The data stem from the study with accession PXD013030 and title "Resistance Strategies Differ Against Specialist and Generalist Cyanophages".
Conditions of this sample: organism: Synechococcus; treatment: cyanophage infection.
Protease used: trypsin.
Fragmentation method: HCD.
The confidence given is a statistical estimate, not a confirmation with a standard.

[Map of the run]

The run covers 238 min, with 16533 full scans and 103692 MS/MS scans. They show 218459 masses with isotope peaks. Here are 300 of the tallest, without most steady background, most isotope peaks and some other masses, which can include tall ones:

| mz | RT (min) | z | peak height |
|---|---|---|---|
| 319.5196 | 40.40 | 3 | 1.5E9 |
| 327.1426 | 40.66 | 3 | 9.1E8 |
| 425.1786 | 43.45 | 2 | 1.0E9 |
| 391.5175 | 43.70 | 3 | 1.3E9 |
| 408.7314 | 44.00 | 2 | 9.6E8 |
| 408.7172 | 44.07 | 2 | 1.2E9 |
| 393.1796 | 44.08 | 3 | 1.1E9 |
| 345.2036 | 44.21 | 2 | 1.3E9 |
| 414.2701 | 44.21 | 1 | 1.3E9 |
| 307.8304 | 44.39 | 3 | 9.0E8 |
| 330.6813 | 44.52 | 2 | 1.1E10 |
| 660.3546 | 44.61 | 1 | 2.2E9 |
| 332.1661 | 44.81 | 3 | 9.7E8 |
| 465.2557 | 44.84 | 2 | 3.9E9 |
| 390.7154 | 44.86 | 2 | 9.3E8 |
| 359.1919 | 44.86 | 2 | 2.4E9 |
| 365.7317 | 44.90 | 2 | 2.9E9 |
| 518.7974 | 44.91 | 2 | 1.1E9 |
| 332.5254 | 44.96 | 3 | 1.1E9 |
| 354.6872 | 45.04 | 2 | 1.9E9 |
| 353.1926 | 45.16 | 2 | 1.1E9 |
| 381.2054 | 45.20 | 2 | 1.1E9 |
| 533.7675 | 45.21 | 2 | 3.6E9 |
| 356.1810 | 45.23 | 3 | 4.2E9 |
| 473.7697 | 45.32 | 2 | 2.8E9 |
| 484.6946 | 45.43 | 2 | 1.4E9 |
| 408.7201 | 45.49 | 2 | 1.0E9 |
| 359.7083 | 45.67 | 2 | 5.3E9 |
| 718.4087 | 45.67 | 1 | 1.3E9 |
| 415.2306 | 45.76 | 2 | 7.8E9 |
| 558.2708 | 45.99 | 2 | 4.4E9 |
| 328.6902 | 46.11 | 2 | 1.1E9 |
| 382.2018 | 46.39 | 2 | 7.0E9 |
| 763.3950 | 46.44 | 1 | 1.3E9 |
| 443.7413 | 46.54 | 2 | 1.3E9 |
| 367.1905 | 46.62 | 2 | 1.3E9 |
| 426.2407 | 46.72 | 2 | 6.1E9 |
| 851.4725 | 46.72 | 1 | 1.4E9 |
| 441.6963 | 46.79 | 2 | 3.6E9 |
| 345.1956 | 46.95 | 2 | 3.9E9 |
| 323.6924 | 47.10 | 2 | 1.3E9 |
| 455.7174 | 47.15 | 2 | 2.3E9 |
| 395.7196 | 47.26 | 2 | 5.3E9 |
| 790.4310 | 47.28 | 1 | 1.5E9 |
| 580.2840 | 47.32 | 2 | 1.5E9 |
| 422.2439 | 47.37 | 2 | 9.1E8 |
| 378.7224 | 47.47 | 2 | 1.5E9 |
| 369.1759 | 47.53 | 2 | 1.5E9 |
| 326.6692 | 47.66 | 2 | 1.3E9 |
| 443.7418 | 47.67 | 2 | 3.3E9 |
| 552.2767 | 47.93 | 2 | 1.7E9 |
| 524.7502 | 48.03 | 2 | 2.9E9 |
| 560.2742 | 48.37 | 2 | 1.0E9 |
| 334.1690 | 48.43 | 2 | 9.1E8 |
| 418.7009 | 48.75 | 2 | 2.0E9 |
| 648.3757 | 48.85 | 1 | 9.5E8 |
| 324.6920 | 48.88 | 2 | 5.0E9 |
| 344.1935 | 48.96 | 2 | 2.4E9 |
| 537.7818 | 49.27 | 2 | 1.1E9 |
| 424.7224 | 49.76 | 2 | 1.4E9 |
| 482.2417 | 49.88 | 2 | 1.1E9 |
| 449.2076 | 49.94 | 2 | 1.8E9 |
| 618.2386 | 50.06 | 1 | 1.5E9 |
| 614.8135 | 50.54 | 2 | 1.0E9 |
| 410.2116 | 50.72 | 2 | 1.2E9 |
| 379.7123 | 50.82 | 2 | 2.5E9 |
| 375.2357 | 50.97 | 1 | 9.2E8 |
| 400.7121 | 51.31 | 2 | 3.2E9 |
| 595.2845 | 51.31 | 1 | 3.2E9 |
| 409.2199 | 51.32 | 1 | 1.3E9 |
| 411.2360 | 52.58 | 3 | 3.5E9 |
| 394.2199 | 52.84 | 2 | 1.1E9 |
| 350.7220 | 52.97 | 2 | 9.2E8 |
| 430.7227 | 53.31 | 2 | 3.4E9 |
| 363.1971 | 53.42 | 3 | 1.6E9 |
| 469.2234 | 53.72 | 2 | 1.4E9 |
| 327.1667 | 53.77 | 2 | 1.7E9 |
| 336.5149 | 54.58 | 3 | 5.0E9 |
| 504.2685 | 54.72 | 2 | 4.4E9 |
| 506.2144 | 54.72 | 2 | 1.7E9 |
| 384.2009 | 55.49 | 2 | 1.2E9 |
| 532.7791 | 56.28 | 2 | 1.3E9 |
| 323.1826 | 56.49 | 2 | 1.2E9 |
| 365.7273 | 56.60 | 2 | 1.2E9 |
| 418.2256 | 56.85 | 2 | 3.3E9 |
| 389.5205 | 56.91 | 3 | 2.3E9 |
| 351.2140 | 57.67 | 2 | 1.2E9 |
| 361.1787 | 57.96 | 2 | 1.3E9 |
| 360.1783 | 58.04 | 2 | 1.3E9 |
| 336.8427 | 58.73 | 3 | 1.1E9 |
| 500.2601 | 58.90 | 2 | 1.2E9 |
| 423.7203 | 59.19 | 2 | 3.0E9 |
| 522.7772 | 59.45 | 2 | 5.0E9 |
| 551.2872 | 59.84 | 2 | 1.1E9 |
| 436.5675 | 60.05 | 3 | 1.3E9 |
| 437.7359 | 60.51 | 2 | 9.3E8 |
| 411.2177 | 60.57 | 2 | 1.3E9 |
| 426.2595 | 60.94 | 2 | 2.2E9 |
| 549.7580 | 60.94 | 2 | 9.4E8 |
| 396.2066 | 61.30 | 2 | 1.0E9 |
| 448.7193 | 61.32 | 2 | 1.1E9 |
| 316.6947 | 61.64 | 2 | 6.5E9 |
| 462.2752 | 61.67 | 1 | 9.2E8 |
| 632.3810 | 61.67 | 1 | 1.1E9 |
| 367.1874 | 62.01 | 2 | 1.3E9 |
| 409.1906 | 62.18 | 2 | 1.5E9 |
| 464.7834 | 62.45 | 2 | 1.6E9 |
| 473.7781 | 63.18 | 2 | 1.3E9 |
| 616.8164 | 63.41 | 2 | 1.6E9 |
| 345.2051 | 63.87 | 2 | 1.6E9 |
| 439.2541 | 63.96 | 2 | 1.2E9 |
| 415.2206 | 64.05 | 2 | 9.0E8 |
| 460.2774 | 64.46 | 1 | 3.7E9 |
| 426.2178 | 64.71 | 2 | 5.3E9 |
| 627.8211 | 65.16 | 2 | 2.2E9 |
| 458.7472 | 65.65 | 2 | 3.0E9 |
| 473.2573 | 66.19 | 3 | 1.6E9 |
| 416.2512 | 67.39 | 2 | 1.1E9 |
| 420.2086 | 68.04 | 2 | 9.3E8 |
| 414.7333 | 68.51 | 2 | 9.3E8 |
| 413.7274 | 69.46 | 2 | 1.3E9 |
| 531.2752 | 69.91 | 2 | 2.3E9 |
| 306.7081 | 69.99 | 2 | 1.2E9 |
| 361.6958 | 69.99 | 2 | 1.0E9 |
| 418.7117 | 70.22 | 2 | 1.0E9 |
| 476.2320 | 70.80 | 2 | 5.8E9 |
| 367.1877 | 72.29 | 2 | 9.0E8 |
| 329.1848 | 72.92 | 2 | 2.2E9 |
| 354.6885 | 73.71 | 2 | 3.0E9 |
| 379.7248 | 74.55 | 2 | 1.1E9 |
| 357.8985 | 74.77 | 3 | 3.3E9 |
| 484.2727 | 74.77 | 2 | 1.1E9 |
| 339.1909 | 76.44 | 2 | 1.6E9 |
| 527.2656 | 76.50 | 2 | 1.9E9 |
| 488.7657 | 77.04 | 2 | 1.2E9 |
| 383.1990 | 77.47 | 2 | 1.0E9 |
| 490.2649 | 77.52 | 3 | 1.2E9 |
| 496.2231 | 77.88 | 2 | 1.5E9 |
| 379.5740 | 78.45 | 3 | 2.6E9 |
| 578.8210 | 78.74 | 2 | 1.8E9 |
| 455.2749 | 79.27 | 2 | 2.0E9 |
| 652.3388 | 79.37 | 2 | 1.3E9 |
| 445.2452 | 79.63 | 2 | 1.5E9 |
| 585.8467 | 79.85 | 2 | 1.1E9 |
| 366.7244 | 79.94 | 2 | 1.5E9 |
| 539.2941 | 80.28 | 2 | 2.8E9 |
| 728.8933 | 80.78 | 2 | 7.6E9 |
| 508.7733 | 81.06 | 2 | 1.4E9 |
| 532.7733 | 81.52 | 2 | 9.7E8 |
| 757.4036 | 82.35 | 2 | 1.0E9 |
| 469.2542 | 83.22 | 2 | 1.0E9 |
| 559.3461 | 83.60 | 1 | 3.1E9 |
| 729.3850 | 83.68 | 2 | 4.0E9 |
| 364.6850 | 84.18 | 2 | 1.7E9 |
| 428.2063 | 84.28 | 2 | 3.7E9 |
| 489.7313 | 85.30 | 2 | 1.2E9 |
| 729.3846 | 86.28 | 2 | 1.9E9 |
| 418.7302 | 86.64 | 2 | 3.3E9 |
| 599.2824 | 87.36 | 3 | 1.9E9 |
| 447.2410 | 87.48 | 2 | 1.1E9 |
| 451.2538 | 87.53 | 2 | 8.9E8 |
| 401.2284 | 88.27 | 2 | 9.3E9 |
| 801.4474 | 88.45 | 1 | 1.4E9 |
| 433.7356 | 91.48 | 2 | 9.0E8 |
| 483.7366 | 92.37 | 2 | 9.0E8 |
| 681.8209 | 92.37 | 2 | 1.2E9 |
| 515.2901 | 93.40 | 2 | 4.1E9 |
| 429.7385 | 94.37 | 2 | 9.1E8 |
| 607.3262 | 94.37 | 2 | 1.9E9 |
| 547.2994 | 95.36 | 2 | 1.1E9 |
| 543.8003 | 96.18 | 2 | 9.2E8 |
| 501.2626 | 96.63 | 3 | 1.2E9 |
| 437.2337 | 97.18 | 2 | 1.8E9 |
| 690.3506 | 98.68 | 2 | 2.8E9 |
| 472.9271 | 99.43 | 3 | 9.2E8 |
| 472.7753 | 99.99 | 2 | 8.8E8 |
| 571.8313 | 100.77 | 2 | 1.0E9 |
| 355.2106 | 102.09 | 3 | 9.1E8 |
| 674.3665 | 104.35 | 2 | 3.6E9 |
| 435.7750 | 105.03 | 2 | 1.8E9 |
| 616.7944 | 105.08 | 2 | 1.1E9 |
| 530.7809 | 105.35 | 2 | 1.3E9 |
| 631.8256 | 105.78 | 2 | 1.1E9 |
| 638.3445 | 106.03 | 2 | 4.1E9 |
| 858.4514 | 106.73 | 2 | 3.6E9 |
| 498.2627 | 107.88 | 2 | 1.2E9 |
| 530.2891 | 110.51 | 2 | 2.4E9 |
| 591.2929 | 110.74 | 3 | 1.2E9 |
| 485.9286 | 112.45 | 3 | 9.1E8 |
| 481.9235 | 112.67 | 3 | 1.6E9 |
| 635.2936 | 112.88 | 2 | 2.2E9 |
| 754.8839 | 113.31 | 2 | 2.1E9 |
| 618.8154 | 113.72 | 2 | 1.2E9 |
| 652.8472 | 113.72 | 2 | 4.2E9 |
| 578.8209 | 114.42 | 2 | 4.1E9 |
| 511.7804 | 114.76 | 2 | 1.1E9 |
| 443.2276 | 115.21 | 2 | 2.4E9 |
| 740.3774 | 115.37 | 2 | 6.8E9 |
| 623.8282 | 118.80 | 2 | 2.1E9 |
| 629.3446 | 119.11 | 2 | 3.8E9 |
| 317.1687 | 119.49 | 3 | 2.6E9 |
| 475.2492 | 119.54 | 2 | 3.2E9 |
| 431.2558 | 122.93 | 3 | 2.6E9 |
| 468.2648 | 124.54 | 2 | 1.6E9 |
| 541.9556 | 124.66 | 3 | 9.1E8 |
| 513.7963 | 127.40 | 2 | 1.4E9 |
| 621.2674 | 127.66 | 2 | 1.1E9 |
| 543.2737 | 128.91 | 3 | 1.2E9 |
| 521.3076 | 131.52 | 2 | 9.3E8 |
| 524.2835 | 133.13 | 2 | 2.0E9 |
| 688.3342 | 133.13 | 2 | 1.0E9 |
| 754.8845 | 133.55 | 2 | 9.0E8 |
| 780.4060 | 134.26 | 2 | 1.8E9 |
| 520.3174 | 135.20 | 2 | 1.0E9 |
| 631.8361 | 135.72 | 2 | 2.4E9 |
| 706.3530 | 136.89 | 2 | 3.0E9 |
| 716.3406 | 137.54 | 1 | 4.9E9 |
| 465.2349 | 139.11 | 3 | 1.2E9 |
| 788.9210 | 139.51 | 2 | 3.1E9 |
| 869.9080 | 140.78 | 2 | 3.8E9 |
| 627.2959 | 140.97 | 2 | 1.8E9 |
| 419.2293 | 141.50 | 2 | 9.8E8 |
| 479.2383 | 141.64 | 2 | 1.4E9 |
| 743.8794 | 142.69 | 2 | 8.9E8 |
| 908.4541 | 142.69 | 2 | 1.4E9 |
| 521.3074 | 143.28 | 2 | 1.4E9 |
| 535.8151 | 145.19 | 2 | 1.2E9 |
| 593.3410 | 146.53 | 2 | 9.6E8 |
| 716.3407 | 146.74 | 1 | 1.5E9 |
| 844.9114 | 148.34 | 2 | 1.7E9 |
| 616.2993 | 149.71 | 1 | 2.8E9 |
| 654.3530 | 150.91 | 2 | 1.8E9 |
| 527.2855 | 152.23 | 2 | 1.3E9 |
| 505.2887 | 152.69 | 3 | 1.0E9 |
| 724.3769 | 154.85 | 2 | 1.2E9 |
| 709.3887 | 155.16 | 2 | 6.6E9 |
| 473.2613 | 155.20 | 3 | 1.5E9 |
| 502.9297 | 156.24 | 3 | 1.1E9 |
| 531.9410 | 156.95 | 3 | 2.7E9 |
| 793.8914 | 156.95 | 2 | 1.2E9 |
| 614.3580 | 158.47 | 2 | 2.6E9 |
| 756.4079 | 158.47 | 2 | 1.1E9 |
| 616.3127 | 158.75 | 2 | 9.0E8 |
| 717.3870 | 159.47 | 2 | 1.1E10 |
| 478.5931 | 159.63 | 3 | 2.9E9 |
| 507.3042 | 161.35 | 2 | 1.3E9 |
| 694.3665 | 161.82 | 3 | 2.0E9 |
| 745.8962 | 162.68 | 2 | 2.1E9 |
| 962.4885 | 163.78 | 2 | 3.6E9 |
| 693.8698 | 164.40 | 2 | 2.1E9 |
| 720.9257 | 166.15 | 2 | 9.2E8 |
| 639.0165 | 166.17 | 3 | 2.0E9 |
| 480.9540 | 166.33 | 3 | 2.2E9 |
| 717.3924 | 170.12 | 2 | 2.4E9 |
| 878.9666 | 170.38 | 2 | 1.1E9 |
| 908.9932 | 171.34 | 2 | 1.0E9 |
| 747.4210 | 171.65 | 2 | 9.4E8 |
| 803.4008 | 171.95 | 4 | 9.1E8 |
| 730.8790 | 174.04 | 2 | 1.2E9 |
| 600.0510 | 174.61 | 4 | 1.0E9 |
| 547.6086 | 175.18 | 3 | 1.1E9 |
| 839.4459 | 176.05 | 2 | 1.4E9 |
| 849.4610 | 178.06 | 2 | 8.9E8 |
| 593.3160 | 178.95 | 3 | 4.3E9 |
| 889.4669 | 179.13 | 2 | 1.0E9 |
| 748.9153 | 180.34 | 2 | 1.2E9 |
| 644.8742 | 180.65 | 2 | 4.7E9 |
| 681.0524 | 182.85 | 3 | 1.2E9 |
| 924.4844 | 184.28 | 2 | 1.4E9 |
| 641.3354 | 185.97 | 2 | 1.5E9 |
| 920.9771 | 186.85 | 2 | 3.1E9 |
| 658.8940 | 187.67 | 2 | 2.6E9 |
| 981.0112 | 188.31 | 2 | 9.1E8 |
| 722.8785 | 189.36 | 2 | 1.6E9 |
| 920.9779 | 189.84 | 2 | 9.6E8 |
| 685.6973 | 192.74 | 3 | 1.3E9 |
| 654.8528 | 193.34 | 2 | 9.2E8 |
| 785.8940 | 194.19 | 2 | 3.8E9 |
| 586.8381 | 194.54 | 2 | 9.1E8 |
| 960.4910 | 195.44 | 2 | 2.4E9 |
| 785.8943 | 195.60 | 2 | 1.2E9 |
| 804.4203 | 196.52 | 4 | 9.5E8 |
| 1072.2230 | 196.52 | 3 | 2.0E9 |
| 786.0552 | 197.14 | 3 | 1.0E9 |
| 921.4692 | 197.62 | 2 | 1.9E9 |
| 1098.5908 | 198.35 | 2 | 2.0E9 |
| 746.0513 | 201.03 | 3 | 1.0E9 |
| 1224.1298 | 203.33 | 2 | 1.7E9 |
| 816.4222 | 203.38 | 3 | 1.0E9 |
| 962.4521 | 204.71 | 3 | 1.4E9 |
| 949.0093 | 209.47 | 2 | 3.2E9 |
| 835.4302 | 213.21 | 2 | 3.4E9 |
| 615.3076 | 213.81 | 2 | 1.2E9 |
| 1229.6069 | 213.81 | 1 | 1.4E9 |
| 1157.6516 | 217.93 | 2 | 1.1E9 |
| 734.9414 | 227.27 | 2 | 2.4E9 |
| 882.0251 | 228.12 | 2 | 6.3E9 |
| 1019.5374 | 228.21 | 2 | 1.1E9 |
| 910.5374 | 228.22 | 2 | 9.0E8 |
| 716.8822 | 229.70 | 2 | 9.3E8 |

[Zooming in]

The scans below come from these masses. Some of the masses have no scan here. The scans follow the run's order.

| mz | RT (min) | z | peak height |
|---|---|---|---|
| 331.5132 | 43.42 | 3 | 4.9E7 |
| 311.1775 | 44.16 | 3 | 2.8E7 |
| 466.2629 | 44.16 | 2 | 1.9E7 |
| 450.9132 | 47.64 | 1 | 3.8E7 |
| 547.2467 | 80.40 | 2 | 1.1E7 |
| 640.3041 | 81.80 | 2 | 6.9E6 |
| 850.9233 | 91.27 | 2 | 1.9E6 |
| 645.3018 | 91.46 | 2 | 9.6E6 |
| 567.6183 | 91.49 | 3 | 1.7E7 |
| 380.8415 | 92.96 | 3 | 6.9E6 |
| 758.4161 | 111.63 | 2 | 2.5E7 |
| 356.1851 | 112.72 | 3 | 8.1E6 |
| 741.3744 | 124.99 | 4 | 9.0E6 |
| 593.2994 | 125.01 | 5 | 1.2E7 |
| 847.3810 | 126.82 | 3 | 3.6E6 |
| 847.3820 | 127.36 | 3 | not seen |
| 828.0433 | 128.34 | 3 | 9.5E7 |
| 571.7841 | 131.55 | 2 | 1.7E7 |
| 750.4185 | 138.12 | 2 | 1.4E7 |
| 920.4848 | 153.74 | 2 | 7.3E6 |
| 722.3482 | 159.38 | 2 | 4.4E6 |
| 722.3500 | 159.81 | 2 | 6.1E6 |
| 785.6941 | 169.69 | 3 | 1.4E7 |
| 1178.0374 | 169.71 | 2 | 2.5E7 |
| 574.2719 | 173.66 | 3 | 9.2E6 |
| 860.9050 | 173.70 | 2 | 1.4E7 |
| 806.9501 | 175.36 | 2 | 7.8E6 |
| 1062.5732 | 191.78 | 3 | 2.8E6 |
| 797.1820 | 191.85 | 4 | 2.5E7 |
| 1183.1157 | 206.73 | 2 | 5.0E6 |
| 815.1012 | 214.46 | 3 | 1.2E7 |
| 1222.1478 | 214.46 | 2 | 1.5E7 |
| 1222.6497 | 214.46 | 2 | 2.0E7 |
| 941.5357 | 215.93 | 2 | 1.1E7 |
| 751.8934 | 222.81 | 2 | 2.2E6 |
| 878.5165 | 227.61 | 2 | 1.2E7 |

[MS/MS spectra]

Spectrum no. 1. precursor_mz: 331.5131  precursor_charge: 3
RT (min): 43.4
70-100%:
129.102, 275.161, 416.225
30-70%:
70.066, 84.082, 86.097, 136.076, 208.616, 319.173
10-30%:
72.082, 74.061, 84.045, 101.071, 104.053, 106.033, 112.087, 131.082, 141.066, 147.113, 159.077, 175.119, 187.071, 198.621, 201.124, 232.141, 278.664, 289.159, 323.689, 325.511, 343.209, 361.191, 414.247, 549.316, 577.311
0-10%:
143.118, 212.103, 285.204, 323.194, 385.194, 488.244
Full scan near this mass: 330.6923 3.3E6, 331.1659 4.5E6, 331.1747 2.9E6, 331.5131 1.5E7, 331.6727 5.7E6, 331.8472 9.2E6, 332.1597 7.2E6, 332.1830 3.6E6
Assignments:
175.119 → y1 +R
232.141 → y2 +G
319.173 → y3 +S
416.225 → y4 +P
208.616 → y4^2
285.204 → b2 +RK
414.247 → b3 +E
577.311 → b4 +Y
289.159 → b4^2
198.621 → b3-H2O^2
549.316 → a4
325.511 → p-H2O^3
70.066 → imm. P
84.045 → imm. E-H2O
84.082 → imm. K-NH3
112.087 → imm. R-NH3
136.076 → imm. Y
Ranking:
#1 RKEYPSGR (confidence 0.99)

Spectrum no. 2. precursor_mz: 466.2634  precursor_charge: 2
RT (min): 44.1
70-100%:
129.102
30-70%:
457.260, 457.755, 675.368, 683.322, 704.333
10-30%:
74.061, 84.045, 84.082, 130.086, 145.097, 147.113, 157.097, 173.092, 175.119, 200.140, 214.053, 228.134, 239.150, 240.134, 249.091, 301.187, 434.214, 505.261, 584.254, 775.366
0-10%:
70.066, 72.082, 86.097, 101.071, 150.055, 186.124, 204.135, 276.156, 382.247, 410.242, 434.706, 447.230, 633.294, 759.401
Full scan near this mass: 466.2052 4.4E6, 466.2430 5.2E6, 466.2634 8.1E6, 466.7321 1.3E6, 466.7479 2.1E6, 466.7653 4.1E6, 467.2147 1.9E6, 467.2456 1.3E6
Assignments:
147.113 → y1 +K
276.156 → y2 +E
505.261 → y5 +ASA
675.368 → y7 +GI
129.102 → y1-H2O
130.086 → y1-NH3
239.150 → b2-H2O
240.134 → b2-NH3
410.242 → b4-NH3
101.071 → a1
457.260 → p-H2O^2
457.755 → p-NH3^2
84.045 → imm. E-H2O
84.082 → imm. K-NH3
86.097 → imm. L/I
Ranking:
#1 QKGIASAEK (confidence 0.99)

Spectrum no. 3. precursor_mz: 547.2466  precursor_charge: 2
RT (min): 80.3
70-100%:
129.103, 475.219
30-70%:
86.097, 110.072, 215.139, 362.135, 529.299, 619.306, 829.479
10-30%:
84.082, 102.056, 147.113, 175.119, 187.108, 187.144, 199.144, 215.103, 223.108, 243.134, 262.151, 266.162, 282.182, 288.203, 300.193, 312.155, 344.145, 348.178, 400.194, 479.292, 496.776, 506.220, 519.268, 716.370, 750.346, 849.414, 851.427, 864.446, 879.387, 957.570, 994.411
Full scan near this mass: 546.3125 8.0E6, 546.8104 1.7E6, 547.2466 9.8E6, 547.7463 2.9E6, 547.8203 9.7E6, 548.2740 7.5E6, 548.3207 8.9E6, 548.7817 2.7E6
Assignments:
175.119 → y1 +R
262.151 → y2 +S
506.220 → y4 +ED
619.306 → y5 +L
750.346 → y6 +M
879.387 → y7 +E
994.411 → y8 +D
215.103 → b2 +VD
344.145 → b3 +E
187.108 → a2
86.097 → imm. L/I
102.056 → imm. E
Ranking:
#1 VDEMLEDSR (confidence 0.99)

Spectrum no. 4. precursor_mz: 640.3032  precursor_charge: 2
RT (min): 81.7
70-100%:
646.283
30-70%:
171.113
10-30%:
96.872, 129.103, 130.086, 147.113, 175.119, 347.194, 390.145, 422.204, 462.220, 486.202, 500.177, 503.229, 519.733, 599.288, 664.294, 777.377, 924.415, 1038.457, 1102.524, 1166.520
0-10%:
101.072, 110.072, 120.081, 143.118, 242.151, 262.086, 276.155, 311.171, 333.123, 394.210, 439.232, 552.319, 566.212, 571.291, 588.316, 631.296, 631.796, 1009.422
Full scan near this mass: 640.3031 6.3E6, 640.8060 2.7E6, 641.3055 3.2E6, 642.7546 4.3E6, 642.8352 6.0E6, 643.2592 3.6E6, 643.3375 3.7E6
Assignments:
147.113 → y1 +K
276.155 → y2 +E
347.194 → y3 +A
462.220 → y4 +D
664.294 → y5 +W[+15.9949]
777.377 → y6 +I
924.415 → y7 +M[+15.9949]
1038.457 → y8 +N
519.733 → y8^2
1166.520 → y10 +GA
171.113 → b2 +IG
242.151 → b3 +A
503.229 → b5 +NM[+15.9949]
129.103 → y1-H2O
130.086 → y1-NH3
646.283 → y5-H2O
1102.524 → y10-CH4SO
439.232 → b5-CH4SO
486.202 → b5-NH3
552.319 → b6-CH4SO
599.288 → b6-NH3
143.118 → a2
631.296 → p-H2O^2
631.796 → p-NH3^2
262.086 → int NM[+15.9949]
333.123 → int ANM[+15.9949]
390.145 → int GANM[+15.9949]
Ranking:
#1 IGANM[+15.9949]IW[+15.9949]DAEK (confidence 0.90)

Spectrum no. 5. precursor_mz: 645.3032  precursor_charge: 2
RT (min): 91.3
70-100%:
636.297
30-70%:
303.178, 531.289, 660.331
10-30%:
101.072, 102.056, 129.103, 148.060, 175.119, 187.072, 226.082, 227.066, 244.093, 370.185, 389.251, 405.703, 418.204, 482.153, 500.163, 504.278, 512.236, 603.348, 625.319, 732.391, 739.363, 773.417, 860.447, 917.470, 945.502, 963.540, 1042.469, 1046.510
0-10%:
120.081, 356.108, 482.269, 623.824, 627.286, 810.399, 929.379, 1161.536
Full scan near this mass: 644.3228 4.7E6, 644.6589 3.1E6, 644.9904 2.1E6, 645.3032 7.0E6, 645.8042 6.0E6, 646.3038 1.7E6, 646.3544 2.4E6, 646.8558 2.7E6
Assignments:
175.119 → y1 +R
303.178 → y3 +GA
418.204 → y4 +D
531.289 → y5 +L
660.331 → y6 +E
773.417 → y7 +I
860.447 → y8 +S
917.470 → y9 +G
1046.510 → y10 +E
1161.536 → y11 +D
244.093 → b2 +QD
226.082 → b2-H2O
227.066 → b2-NH3
356.108 → b3-NH3
500.163 → b5-NH3
101.072 → a1
636.297 → p-H2O^2
187.072 → int EG
102.056 → imm. E
Ranking:
#1 QDEGSIELDGAR (confidence 0.99)

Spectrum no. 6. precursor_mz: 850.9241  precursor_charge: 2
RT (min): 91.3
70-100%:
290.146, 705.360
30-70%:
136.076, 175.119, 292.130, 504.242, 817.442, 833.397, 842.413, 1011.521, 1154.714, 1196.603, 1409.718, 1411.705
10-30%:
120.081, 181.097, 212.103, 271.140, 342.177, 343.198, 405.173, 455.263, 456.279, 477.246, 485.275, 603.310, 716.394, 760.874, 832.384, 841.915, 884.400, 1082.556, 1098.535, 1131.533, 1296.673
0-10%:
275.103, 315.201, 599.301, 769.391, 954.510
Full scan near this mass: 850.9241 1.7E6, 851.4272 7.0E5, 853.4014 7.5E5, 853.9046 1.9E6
Assignments:
175.119 → y1 +R
290.146 → y2 +D
405.173 → y3 +D
504.242 → y4 +V
603.310 → y5 +V
716.394 → y6 +I
817.442 → y7 +T
954.510 → y8 +H
1011.521 → y9 +G
1082.556 → y10 +A
1196.603 → y11 +N
1409.718 → y14 +GGV
705.360 → y14^2
769.391 → y15^2 +Q
292.130 → b2 +YQ
884.400 → b9
1098.535 → b11 +TI
599.301 → b12^2 +V
1296.673 → b13 +V
1411.705 → b14 +D
760.874 → y15-NH3^2
275.103 → b2-NH3
841.915 → p-H2O^2
842.413 → p-NH3^2
271.140 → int GVN
342.177 → int QGGV
136.076 → imm. Y
Ranking:
#1 YQGGVNAGHTIVVDDR (confidence 0.99)

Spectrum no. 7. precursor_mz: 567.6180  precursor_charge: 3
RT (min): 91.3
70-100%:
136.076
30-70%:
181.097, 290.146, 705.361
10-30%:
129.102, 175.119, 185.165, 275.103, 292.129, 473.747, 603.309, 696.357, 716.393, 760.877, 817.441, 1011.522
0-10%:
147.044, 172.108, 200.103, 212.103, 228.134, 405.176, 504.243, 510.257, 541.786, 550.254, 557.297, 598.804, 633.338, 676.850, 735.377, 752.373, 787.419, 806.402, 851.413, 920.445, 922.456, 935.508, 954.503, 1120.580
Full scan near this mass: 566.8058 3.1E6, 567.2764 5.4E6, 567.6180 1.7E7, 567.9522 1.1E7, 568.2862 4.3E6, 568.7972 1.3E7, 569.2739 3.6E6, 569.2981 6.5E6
Same neutral mass as scan 6, at another charge and at about the same time. Shared peaks include that scan's y3, y4, y5, y6, y7, y8, y9 and y14^2.
Assignments:
175.119 → y1 +R
290.146 → y2 +D
405.176 → y3 +D
504.243 → y4 +V
603.309 → y5 +V
716.393 → y6 +I
817.441 → y7 +T
954.503 → y8 +H
1011.522 → y9 +G
541.786 → y10^2 +A
598.804 → y11^2 +N
676.850 → y13^2 +GV
705.361 → y14^2 +G
292.129 → b2 +YQ
696.357 → y14-H2O^2
760.877 → y15-NH3^2
275.103 → b2-NH3
136.076 → imm. Y
Ranking:
#1 YQGGVNAGHTIVVDDR (confidence 0.99)

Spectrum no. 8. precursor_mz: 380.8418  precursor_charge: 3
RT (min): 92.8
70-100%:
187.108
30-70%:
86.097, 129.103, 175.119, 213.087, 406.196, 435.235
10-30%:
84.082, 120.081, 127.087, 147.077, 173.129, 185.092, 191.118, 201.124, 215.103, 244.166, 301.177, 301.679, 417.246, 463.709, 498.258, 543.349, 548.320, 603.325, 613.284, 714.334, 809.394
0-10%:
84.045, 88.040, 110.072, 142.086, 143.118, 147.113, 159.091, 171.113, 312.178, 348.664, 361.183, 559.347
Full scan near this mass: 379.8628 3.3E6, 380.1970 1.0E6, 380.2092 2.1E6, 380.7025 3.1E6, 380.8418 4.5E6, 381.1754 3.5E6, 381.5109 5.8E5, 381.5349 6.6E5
Assignments:
175.119 → y1 +R
312.178 → y2 +H
498.258 → y3 +W
613.284 → y4 +D
714.334 → y5 +T
406.196 → y6^2 +P
463.709 → y7^2 +D
215.103 → b2 +DV
348.664 → y5-H2O^2
88.040 → a1
187.108 → a2
110.072 → imm. H
159.091 → imm. W
Ranking:
#1 DVDPTDWHR (confidence 0.99)

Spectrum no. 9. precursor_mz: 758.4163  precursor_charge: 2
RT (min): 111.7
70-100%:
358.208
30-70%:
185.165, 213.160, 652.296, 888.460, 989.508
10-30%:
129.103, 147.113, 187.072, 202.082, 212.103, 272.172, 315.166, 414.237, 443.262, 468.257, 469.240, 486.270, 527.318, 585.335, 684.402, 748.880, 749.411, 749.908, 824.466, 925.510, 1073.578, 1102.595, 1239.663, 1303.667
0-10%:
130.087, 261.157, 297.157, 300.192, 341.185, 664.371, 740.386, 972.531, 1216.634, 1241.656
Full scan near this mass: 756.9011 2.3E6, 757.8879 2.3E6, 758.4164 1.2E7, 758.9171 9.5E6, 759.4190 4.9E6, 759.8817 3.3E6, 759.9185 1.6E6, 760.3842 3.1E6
Assignments:
147.113 → y1 +K
261.157 → y2 +N
358.208 → y3 +P
486.270 → y4 +Q
585.335 → y5 +V
684.402 → y6 +V
888.460 → y8 +GM[+15.9949]
989.508 → y9 +T
1102.595 → y10 +L
1216.634 → y11 +N
1303.667 → y12 +S
213.160 → b2 +LV
300.192 → b3 +S
414.237 → b4 +N
527.318 → b5 +L
129.103 → y1-H2O
130.087 → y1-NH3
341.185 → y3-NH3
468.257 → y4-H2O
469.240 → y4-NH3
824.466 → y8-CH4SO
925.510 → y9-CH4SO
1239.663 → y12-CH4SO
185.165 → a2
749.411 → p-H2O^2
749.908 → p-NH3^2
202.082 → int SN
212.103 → int PN
297.157 → int SNL-H2O
315.166 → int SNL
Ranking:
#1 LVSNLTGM[+15.9949]VVQPNK (confidence 0.99)

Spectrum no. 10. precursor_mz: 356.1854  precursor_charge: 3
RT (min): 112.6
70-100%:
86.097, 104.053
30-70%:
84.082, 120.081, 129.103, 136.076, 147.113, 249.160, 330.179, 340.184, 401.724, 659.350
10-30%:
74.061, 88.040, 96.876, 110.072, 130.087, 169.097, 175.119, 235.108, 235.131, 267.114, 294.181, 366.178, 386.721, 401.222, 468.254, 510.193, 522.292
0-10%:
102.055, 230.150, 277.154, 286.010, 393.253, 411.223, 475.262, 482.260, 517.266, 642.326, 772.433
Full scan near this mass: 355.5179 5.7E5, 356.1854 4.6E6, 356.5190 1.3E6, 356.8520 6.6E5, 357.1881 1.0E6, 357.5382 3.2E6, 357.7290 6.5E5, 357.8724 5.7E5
Assignments:
147.113 → y1 +K
74.061 → y1^2
294.181 → y2 +F
393.253 → y3 +V
522.292 → y4 +E
659.350 → y5 +H
330.179 → y5^2
772.433 → y6 +L
386.721 → y6^2
468.254 → y7^2 +Y
129.103 → y1-H2O
130.087 → y1-NH3
277.154 → y2-NH3
642.326 → y5-NH3
267.114 → a2
366.178 → int HEV
84.082 → imm. K-NH3
86.097 → imm. L/I
102.055 → imm. E
104.053 → imm. M
110.072 → imm. H
120.081 → imm. F
136.076 → imm. Y
Ranking:
#1 MYLHEVFK (confidence 0.99)

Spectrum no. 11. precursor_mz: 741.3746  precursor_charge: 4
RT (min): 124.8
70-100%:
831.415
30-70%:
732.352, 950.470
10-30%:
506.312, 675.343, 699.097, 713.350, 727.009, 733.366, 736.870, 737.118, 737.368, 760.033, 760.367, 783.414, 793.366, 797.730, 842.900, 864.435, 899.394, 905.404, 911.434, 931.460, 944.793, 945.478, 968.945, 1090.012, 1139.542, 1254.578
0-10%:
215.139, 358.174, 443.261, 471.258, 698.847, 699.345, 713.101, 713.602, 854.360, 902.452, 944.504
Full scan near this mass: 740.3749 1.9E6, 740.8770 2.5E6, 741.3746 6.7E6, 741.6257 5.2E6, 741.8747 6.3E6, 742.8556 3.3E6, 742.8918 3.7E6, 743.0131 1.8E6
Assignments:
783.414 → y6
793.366 → y13^2
842.900 → y14^2 +V
911.434 → y15^2 +H
968.945 → y16^2 +D
1090.012 → y18^2 +NK
727.009 → y18^3
1139.542 → y19^2 +V
760.033 → y19^3
797.730 → y20^3 +I
831.415 → y21^3 +T
864.435 → y22^3 +V
902.452 → y23^3 +N
931.460 → y24^3 +S
698.847 → y24^4
950.470 → y25^3 +G
713.101 → y25^4
471.258 → b5
443.261 → a5
736.870 → p-H2O^4
737.118 → p-NH3^4
215.139 → int TI
358.174 → int NKD
699.097 → y24^4+i
699.345 → y24^4+2i
713.350 → y25^4+i
713.602 → y25^4+2i
737.368 → p-NH3^4+i
760.367 → y19^3+i
Ranking:
#1 IGSNVTIVNKDHVEEADRSDQGFYIR (confidence 0.99)

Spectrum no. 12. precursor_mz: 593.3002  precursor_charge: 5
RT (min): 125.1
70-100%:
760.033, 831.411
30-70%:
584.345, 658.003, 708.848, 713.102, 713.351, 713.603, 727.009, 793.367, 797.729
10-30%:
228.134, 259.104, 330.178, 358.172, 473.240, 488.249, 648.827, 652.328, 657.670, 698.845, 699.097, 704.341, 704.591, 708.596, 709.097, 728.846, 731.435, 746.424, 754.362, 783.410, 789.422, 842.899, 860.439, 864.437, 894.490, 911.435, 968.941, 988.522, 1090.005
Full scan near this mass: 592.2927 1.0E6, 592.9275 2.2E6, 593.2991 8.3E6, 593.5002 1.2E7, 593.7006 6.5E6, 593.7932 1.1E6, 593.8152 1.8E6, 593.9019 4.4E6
Same neutral mass as scan 11, at another charge and at about the same time. Recurring here: that scan's y14^2, y16^2, y18^2, y18^3, y19^3, y20^3, y21^3 and y22^3.
Assignments:
783.410 → y6
728.846 → y12^2
793.367 → y13^2 +E
842.899 → y14^2 +V
968.941 → y16^2 +DH
1090.005 → y18^2 +NK
727.009 → y18^3
760.033 → y19^3 +V
797.729 → y20^3 +I
831.411 → y21^3 +T
864.437 → y22^3 +V
259.104 → int GSN
358.172 → int NKD
Ranking:
#1 IGSNVTIVNKDHVEEADRSDQGFYIR (confidence 0.90)

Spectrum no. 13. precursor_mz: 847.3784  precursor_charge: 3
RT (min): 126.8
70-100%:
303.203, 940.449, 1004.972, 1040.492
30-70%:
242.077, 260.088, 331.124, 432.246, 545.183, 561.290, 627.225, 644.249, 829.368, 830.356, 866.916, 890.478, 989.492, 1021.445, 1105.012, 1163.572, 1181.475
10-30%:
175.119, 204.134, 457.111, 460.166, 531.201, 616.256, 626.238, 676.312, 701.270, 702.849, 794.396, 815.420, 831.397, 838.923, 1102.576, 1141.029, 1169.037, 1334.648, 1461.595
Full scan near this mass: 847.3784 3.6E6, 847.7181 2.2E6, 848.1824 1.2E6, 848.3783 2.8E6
Assignments:
175.119 → y1 +R
1102.576 → y9
1141.029 → y20^2
260.088 → b3 +DSG
331.124 → b4 +A
460.166 → b5 +E
531.201 → b6 +A
242.077 → b3-H2O
Ranking:
#1 DSGAEAEFAEQSSESK[+58.0055]EHAGLFR (confidence 0.35)

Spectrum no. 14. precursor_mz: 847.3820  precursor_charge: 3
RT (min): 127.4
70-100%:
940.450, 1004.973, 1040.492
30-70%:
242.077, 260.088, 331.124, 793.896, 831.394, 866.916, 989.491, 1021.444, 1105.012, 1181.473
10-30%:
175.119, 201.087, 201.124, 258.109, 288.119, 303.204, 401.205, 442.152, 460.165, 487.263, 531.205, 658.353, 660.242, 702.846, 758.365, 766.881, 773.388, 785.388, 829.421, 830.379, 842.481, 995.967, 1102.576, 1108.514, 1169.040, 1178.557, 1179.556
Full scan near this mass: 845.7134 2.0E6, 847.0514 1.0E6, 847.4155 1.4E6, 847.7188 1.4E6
Assignments:
175.119 → y1 +R
829.421 → y7
1102.576 → y9 +SK[+58.0055]
260.088 → b3 +DSG
331.124 → b4 +A
460.165 → b5 +E
531.205 → b6 +A
660.242 → b7 +E
758.365 → y13-H2O^2
242.077 → b3-H2O
442.152 → b5-H2O
258.109 → int GAE
Ranking:
#1 DSGAEAEFAEQSSESK[+58.0055]EHAGLFR (confidence 0.35)

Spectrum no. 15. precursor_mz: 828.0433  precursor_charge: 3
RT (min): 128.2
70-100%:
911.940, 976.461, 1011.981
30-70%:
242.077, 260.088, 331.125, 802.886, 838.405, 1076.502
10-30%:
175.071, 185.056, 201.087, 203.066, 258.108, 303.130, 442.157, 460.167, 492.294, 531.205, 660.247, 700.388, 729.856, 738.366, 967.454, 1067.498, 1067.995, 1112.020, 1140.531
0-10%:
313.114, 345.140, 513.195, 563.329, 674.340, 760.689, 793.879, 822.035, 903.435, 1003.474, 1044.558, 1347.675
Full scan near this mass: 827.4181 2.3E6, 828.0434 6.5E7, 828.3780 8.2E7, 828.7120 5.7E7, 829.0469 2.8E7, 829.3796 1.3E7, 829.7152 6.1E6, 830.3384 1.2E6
Assignments:
492.294 → y4
563.329 → y5 +A
700.388 → y6 +H
1044.558 → y9 +SKE
1347.675 → y12 +SSE
674.340 → y12^2
738.366 → y13^2 +Q
802.886 → y14^2 +E
838.405 → y15^2 +A
911.940 → y16^2 +F
976.461 → y17^2 +E
1011.981 → y18^2 +A
1076.502 → y19^2 +E
1112.020 → y20^2 +A
1140.531 → y21^2 +G
760.689 → y21^3
203.066 → b2 +DS
260.088 → b3 +G
331.125 → b4 +A
460.167 → b5 +E
531.205 → b6 +A
660.247 → b7 +E
729.856 → y13-NH3^2
793.879 → y14-H2O^2
903.435 → y16-NH3^2
967.454 → y17-H2O^2
1003.474 → y18-NH3^2
1067.498 → y19-H2O^2
1067.995 → y19-NH3^2
185.056 → b2-H2O
242.077 → b3-H2O
313.114 → b4-H2O
442.157 → b5-H2O
513.195 → b6-H2O
175.071 → a2
303.130 → a4
822.035 → p-H2O^3
201.087 → int AE
258.108 → int EQ
345.140 → int EQS
Ranking:
#1 DSGAEAEFAEQSSESKEHAGLFR (confidence 0.99)

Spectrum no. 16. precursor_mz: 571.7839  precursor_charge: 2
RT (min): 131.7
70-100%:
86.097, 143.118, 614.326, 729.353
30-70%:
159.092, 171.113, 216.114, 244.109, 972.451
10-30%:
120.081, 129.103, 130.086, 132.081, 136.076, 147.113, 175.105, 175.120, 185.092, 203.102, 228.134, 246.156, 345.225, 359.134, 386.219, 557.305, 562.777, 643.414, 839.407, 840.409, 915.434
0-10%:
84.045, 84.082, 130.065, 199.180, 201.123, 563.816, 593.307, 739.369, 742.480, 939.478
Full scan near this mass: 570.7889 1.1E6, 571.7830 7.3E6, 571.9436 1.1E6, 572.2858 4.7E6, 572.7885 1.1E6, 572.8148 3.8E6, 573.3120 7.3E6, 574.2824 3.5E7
Assignments:
175.120 → y1 +R
246.156 → y2 +A
345.225 → y3 +V
557.305 → y5 +PD
614.326 → y6 +G
729.353 → y7 +N[+0.9840]
915.434 → y8 +W
972.451 → y9 +G
171.113 → b2 +GL
228.134 → b3 +G
143.118 → a2
562.777 → p-H2O^2
216.114 → int GW-CO
244.109 → int GW
359.134 → int GWN[+0.9840]
86.097 → imm. L/I
159.092 → imm. W
Ranking:
#1 GLGWN[+0.9840]GPDVAR (confidence 0.99)

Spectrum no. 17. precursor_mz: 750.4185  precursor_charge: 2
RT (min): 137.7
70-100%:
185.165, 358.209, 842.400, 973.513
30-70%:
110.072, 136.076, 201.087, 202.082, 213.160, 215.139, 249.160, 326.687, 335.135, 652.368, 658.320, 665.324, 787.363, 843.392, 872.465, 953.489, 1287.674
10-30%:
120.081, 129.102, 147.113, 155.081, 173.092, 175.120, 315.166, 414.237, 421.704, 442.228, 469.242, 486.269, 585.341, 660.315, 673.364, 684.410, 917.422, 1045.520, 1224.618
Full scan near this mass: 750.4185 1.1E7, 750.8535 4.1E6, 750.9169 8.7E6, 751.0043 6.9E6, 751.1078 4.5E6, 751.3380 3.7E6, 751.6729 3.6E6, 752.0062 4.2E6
Compared with scan 9, this peptide measures about 16.00 Da lighter. Recurring here: scan 9's b2, b4, y1, y3, y4, y5 and y6. Moved by the same mass: that scan's y8 to 872.465, y9 to 973.513, y12 to 1287.674.
Assignments:
147.113 → y1 +K
358.209 → y3 +PN
486.269 → y4 +Q
585.341 → y5 +V
684.410 → y6 +V
872.465 → y8 +GM
973.513 → y9 +T
1287.674 → y12 +SNL
213.160 → b2 +LV
414.237 → b4 +SN
129.102 → y1-H2O
469.242 → y4-NH3
185.165 → a2
315.166 → int SNL
Ranking:
#1 LVSNLTGMVVQPNK (confidence 0.99)

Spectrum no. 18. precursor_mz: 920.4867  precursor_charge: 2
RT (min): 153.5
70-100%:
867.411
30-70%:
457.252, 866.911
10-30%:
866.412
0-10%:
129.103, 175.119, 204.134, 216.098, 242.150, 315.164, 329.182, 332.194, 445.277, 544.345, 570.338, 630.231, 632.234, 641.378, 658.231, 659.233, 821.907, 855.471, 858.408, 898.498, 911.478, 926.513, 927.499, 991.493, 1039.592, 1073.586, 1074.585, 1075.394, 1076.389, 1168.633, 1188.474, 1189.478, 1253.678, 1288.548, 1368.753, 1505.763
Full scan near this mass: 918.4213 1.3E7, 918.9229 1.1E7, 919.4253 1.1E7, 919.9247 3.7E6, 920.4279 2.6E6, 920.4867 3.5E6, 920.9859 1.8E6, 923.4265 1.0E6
Assignments:
175.119 → y1 +R
457.252 → y4 +PQG
570.338 → y5 +I
641.378 → y6 +A
855.471 → y8 +DV
926.513 → y9 +A
1039.592 → y10 +L
1168.633 → y11 +E
1368.753 → y13 +SI
911.478 → p-H2O^2
329.182 → int QSI
Ranking:
#1 QNTQSIELADVAIPQGR (confidence 0.99)

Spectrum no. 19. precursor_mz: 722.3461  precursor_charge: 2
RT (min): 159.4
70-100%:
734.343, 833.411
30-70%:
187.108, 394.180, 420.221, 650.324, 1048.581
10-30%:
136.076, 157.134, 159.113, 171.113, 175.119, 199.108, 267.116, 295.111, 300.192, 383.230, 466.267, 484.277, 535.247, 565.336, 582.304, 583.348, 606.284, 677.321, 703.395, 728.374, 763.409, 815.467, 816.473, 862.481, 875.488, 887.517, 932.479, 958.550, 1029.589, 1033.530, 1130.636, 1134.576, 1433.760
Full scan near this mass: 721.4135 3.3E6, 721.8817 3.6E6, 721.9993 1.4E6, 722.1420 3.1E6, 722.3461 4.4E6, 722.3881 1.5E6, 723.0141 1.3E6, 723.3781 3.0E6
Assignments:
175.119 → y1 +R
582.304 → y4 +PFY
1134.576 → y9-H2O
136.076 → imm. Y
Ranking:
#1 YAGDLQVDPFYR (confidence 0.60)

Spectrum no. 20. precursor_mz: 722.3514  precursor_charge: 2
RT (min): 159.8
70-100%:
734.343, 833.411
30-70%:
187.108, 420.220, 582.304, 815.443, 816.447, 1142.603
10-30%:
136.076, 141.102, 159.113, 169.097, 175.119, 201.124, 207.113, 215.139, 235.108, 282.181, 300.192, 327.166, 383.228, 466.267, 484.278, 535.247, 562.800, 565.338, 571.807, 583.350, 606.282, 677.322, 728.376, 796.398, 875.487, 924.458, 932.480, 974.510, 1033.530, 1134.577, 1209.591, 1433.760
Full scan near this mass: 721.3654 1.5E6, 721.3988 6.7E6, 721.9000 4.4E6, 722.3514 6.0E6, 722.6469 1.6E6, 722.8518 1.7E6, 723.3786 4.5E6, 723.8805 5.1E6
Assignments:
175.119 → y1 +R
582.304 → y4 +PFY
796.398 → y6 +VD
924.458 → y7 +Q
1209.591 → y10 +GDL
235.108 → b2 +YA
207.113 → a2
136.076 → imm. Y
Ranking:
#1 YAGDLQVDPFYR (confidence 0.90)

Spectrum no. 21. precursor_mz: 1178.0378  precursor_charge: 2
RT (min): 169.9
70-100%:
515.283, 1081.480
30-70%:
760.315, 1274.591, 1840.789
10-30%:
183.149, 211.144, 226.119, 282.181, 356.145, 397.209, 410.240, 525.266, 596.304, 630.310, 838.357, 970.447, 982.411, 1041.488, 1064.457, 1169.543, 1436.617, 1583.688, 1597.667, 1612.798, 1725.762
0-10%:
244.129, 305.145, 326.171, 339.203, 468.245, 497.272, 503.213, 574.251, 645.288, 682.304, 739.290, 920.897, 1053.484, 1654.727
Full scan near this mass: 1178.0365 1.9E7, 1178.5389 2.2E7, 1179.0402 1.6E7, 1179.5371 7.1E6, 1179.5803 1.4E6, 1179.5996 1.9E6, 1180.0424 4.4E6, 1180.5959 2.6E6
Assignments:
305.145 → y4
515.283 → y6 +PL
630.310 → y7 +D
1274.591 → y13
244.129 → b2 +DK
682.304 → b6
982.411 → b9 +GNE
1081.480 → b10 +V
1436.617 → b13 +PEE
1583.688 → b14 +F
1654.727 → b15 +A
1725.762 → b16 +A
1840.789 → b17 +D
920.897 → b17^2
497.272 → y6-H2O
226.119 → b2-H2O
1064.457 → b10-NH3
645.288 → b12-H2O^2
1053.484 → a10
183.149 → int PL-CO
211.144 → int PL
282.181 → int PLA
326.171 → int EVP
339.203 → int PLAG
356.145 → int PEE
397.209 → int ADPL
410.240 → int PLAGA
503.213 → int PEEF
574.251 → int PEEFA
Ranking:
#1 DKPPEDGNEVPEEFAADPLAGAS (confidence 0.90)

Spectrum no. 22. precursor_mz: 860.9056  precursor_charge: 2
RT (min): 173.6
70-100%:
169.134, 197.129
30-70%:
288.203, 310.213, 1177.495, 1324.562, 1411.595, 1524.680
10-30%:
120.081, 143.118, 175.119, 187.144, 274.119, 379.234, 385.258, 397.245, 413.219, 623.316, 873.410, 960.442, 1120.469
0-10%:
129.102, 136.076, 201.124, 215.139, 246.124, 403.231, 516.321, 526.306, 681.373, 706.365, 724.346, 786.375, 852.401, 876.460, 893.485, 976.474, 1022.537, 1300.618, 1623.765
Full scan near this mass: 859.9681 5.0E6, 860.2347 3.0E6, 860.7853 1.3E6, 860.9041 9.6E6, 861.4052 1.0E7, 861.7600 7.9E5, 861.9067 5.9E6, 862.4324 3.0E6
Assignments:
175.119 → y1 +R
288.203 → y2 +L
403.231 → y3 +D
623.316 → y5 +GY
786.375 → y6 +Y
873.410 → y7 +S
960.442 → y8 +S
1120.469 → y9 +C[+57.0215]
1177.495 → y10 +G
1324.562 → y11 +F
1411.595 → y12 +S
1524.680 → y13 +L
197.129 → b2 +PV
310.213 → b3 +L
397.245 → b4 +S
379.234 → b4-H2O
526.306 → b5-H2O
169.134 → a2
201.124 → int LS
120.081 → imm. F
136.076 → imm. Y
Ranking:
#1 PVLSFGC[+57.0215]SSYGYDLR (confidence 0.90)

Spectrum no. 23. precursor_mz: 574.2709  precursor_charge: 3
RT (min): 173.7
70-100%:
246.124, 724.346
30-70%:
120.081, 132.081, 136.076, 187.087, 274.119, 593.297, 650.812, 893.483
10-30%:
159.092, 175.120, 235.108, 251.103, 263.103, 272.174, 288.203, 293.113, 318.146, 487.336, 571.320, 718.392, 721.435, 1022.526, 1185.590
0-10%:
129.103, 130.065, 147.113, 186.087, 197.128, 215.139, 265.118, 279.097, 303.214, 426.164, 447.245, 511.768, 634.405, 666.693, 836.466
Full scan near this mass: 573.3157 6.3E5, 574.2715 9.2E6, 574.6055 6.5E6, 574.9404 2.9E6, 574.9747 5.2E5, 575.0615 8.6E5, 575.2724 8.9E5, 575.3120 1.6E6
Assignments:
147.113 → y1 +K
303.214 → y2 +R
487.336 → y4 +AL
634.405 → y5 +F
721.435 → y6 +S
836.466 → y7 +D
893.483 → y8 +G
447.245 → y8^2
1022.526 → y9 +E
511.768 → y9^2
1185.590 → y10 +Y
593.297 → y10^2
650.812 → y11^2 +D
724.346 → y12^2 +F
274.119 → b2 +SW
129.103 → y1-H2O
246.124 → a2
235.108 → int SF
251.103 → int DY-CO
263.103 → int FD
265.118 → int YE-CO
279.097 → int DY
293.113 → int YE
426.164 → int FDY
120.081 → imm. F
136.076 → imm. Y
159.092 → imm. W
Ranking:
#1 SWFDYEGDSFALRK (confidence 0.99)

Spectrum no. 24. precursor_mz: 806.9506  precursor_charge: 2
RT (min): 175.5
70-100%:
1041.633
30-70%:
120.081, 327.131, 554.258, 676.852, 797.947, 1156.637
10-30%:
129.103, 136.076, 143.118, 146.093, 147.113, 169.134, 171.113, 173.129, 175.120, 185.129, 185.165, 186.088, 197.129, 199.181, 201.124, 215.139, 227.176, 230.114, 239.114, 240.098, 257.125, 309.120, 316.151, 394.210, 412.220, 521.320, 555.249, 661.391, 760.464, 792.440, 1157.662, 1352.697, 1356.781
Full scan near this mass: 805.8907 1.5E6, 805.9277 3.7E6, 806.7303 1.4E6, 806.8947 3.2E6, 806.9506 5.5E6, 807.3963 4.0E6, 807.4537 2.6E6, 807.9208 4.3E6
Assignments:
147.113 → y1 +K
661.391 → y7
760.464 → y8 +V
1041.633 → y11 +PAL
521.320 → y11^2
1356.781 → y14 +SLD
257.125 → b2 +QQ
129.103 → y1-H2O
201.124 → y2-NH3
239.114 → b2-H2O
240.098 → b2-NH3
327.131 → b3-NH3
554.258 → b5-H2O
555.249 → b5-NH3
797.947 → p-H2O^2
185.129 → int AL
316.151 → int SLD
Ranking:
#1 QQSLDPALVSALATAK (confidence 0.90)

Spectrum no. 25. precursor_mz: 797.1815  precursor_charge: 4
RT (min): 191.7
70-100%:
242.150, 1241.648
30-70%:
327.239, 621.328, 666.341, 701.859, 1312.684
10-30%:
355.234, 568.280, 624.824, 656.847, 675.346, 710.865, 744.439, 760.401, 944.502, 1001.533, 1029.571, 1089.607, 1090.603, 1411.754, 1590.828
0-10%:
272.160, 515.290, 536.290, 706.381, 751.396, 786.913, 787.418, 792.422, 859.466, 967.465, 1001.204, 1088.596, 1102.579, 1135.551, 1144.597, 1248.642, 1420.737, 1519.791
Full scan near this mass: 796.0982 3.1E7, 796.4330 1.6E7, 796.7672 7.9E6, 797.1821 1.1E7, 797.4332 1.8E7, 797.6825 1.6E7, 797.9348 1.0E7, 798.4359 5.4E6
Assignments:
744.439 → y6
859.466 → y7 +D
1029.571 → y9 +GI
515.290 → y9^2
1144.597 → y10 +D
1241.648 → y11 +P
621.328 → y11^2
1312.684 → y12 +A
656.847 → y12^2
1411.754 → y13 +V
706.381 → y13^2
792.422 → y15^2 +TA
944.502 → y28^3
1001.204 → y30^3 +GL
242.150 → b3 +AIG
355.234 → b4 +L
327.239 → a4
272.160 → int TAV
1001.533 → y30^3+i
Ranking:
#1 AIGLPLFAAEGHGSPAITAVAPDGIDAEQLRK (confidence 0.90)

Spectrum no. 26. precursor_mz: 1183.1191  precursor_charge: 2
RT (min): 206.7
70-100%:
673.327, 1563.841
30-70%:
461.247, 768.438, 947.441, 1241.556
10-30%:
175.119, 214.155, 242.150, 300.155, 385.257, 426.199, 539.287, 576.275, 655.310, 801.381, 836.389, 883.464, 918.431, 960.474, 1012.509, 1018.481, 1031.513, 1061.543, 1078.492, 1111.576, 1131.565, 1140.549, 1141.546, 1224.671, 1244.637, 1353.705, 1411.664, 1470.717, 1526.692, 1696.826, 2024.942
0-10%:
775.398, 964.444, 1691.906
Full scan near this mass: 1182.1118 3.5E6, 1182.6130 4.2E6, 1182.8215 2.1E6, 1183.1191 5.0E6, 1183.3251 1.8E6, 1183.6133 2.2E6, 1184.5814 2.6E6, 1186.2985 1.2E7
Assignments:
175.119 → y1 +R
385.257 → y3 +PL
768.438 → y7
883.464 → y8 +D
1012.509 → y9 +E
1111.576 → y10 +V
1224.671 → y11 +I
1353.705 → y12 +E
1563.841 → y14 +PL
1691.906 → y15 +Q
300.155 → b3 +IGE
673.327 → b6 +LME
801.381 → b7 +Q
655.310 → b6-H2O
Ranking:
#1 IGELMEQPLEIVEDPNATPLR selected as M+1 (confidence 0.99)

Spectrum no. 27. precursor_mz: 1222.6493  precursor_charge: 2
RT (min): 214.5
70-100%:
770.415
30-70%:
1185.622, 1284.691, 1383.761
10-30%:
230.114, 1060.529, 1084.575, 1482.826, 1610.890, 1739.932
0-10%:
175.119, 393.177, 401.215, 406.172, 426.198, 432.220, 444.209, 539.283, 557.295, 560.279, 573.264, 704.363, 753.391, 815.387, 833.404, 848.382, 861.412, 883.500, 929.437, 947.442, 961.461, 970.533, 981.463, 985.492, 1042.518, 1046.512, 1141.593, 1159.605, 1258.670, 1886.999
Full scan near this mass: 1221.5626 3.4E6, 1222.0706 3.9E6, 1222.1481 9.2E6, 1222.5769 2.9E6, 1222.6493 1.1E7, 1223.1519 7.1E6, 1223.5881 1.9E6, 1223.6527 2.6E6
Assignments:
175.119 → y1 +R
432.220 → y3 +QE
560.279 → y4 +Q
770.415 → y6 +PI
883.500 → y7 +I
970.533 → y8 +S
1084.575 → y9 +N
1185.622 → y10 +T
1284.691 → y11 +V
1383.761 → y12 +V
1482.826 → y13 +V
1610.890 → y14 +Q
1739.932 → y15 +E
1886.999 → y16 +F
444.209 → b5
557.295 → b6 +L
704.363 → b7 +F
833.404 → b8 +E
961.461 → b9 +Q
1060.529 → b10 +V
1159.605 → b11 +V
1258.670 → b12 +V
753.391 → y6-NH3
426.198 → b5-H2O
539.283 → b6-H2O
815.387 → b8-H2O
1042.518 → b10-H2O
1141.593 → b11-H2O
Ranking:
#1 LSADGLFEQVVVTNSIPIQQER selected as M+1 (confidence 0.99)

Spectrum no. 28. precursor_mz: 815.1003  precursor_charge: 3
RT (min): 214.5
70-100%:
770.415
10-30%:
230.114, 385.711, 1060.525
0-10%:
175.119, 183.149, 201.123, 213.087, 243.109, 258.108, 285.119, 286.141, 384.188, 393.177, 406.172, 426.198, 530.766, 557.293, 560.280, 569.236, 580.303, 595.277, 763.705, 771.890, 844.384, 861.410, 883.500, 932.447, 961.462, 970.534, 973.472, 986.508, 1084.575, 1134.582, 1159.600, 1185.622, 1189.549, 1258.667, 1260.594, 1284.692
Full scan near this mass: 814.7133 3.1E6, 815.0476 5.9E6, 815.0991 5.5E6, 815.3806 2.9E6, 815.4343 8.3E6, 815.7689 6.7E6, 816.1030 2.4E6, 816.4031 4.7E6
Assignments:
175.119 → y1 +R
560.280 → y4 +QQE
770.415 → y6 +PI
385.711 → y6^2
883.500 → y7 +I
970.534 → y8 +S
1084.575 → y9 +N
1185.622 → y10 +T
1284.692 → y11 +V
201.123 → b2 +LS
557.293 → b6
961.462 → b9 +FEQ
1060.525 → b10 +V
1159.600 → b11 +V
1258.667 → b12 +V
426.198 → b5-H2O
230.114 → int EQ-CO
258.108 → int EQ
286.141 → int DGL
Ranking:
#1 LSADGLFEQVVVTNSIPIQQER (confidence 0.99)

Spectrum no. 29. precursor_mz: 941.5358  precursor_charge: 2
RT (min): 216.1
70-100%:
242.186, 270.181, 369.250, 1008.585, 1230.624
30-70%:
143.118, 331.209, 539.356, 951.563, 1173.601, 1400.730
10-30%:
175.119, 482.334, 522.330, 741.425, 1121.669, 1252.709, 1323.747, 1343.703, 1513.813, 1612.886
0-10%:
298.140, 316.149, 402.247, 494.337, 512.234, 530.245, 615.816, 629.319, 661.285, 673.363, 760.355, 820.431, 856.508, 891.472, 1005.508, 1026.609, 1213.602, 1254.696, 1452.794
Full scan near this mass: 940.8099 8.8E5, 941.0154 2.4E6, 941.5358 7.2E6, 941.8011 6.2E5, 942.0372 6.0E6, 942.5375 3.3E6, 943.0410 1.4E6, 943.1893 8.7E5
Assignments:
175.119 → y1 +R
331.209 → y3 +GV
673.363 → y6 +NLD
820.431 → y7 +F
891.472 → y8 +A
1005.508 → y9 +N
1173.601 → y11 +PA
1230.624 → y12 +G
615.816 → y12^2
1343.703 → y13 +L
1400.730 → y14 +G
1513.813 → y15 +L
1612.886 → y16 +V
270.181 → b2 +[+57.0215]-LV
369.250 → b3 +V
482.334 → b4 +L
539.356 → b5 +G
1323.747 → b13
1213.602 → y12-NH3
143.118 → a1
242.186 → a2
Ranking:
#1 [+57.0215]-LVVLGLGPANAFNLDGVR (confidence 0.65)

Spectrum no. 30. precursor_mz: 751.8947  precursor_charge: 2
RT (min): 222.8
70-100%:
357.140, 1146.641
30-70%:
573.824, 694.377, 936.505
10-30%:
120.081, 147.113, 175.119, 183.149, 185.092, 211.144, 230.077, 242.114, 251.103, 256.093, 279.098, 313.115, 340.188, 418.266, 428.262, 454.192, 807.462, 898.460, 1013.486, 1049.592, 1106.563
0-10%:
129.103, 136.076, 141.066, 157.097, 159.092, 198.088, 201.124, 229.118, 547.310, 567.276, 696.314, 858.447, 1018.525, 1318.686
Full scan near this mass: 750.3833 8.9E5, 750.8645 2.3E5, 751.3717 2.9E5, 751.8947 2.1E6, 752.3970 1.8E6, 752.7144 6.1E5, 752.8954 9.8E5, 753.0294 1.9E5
Assignments:
147.113 → y1 +K
418.266 → y4 +TAV
547.310 → y5 +E
694.377 → y6 +F
807.462 → y7 +L
936.505 → y8 +E
1049.592 → y9 +L
1146.641 → y10 +P
573.824 → y10^2
1318.686 → y12 +GD
185.092 → b2 +[+26.0157]-TG
242.114 → b3 +G
357.140 → b4 +D
454.192 → b5 +P
567.276 → b6 +L
696.314 → b7 +E
129.103 → y1-H2O
157.097 → a2
183.149 → int PL-CO
211.144 → int PL
230.077 → int GGD
340.188 → int PLE
120.081 → imm. F
Ranking:
#1 [+26.0157]-TGGDPLELFETAVK (confidence 0.90)

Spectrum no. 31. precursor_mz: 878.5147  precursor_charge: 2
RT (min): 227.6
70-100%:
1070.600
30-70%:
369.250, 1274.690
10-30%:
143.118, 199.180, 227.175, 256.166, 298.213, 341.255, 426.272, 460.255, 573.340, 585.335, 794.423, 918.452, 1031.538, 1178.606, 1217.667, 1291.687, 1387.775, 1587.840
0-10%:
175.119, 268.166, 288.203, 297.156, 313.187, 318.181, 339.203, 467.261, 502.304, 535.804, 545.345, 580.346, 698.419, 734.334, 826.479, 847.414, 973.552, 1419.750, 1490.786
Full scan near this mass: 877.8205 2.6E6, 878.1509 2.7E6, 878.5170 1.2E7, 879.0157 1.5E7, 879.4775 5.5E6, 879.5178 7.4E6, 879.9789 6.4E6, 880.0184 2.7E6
Assignments:
175.119 → y1 +R
288.203 → y2 +L
585.335 → y5 +PAE
698.419 → y6 +L
826.479 → y8 +GA
973.552 → y9 +F
1070.600 → y10 +P
535.804 → y10^2
1217.667 → y11 +F
1274.690 → y12 +G
1387.775 → y13 +I
227.175 → b2 +LI
298.213 → b3 +A
369.250 → b4 +A
199.180 → a2
341.255 → a4
256.166 → int IAA
313.187 → int AAIG
318.181 → int IGF
339.203 → int GALP
Ranking:
#1 LIAAIGFPFGALPAELR (confidence 0.99)

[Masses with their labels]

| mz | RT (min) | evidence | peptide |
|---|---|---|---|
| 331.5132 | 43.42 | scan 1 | RKEYPSGR |
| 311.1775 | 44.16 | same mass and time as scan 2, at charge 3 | QKGIASAEK |
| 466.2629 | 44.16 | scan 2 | QKGIASAEK |
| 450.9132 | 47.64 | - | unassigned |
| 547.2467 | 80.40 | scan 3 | VDEMLEDSR |
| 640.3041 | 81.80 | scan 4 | IGANM[+15.9949]IW[+15.9949]DAEK |
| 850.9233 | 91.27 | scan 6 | YQGGVNAGHTIVVDDR |
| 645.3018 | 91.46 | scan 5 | QDEGSIELDGAR |
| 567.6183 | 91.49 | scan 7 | YQGGVNAGHTIVVDDR |
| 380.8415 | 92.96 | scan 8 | DVDPTDWHR |
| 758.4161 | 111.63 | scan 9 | LVSNLTGM[+15.9949]VVQPNK |
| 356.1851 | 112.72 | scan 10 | MYLHEVFK |
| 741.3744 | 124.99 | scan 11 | IGSNVTIVNKDHVEEADRSDQGFYIR |
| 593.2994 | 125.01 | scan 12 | IGSNVTIVNKDHVEEADRSDQGFYIR |
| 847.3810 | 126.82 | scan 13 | DSGAEAEFAEQSSESK[+58.0055]EHAGLFR (only a guess) |
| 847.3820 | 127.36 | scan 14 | DSGAEAEFAEQSSESK[+58.0055]EHAGLFR (only a guess) |
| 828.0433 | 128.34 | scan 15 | DSGAEAEFAEQSSESKEHAGLFR |
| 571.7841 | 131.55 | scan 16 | GLGWN[+0.9840]GPDVAR |
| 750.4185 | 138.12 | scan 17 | LVSNLTGMVVQPNK |
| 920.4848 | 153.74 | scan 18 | QNTQSIELADVAIPQGR |
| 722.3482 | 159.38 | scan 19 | YAGDLQVDPFYR (uncertain) |
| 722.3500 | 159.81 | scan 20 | YAGDLQVDPFYR |
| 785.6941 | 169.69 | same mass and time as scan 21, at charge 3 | DKPPEDGNEVPEEFAADPLAGAS |
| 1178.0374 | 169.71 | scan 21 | DKPPEDGNEVPEEFAADPLAGAS |
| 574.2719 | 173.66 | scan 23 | SWFDYEGDSFALRK |
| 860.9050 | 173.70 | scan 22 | PVLSFGC[+57.0215]SSYGYDLR |
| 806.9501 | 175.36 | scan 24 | QQSLDPALVSALATAK |
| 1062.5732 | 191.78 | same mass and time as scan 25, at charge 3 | AIGLPLFAAEGHGSPAITAVAPDGIDAEQLRK |
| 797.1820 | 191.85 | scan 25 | AIGLPLFAAEGHGSPAITAVAPDGIDAEQLRK |
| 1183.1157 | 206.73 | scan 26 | IGELMEQPLEIVEDPNATPLR selected as M+1 |
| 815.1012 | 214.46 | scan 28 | LSADGLFEQVVVTNSIPIQQER |
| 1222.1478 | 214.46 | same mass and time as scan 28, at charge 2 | LSADGLFEQVVVTNSIPIQQER |
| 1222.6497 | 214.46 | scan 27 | LSADGLFEQVVVTNSIPIQQER selected as M+1 |
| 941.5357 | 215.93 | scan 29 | [+57.0215]-LVVLGLGPANAFNLDGVR (uncertain) |
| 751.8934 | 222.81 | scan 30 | [+26.0157]-TGGDPLELFETAVK |
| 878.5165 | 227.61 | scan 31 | LIAAIGFPFGALPAELR |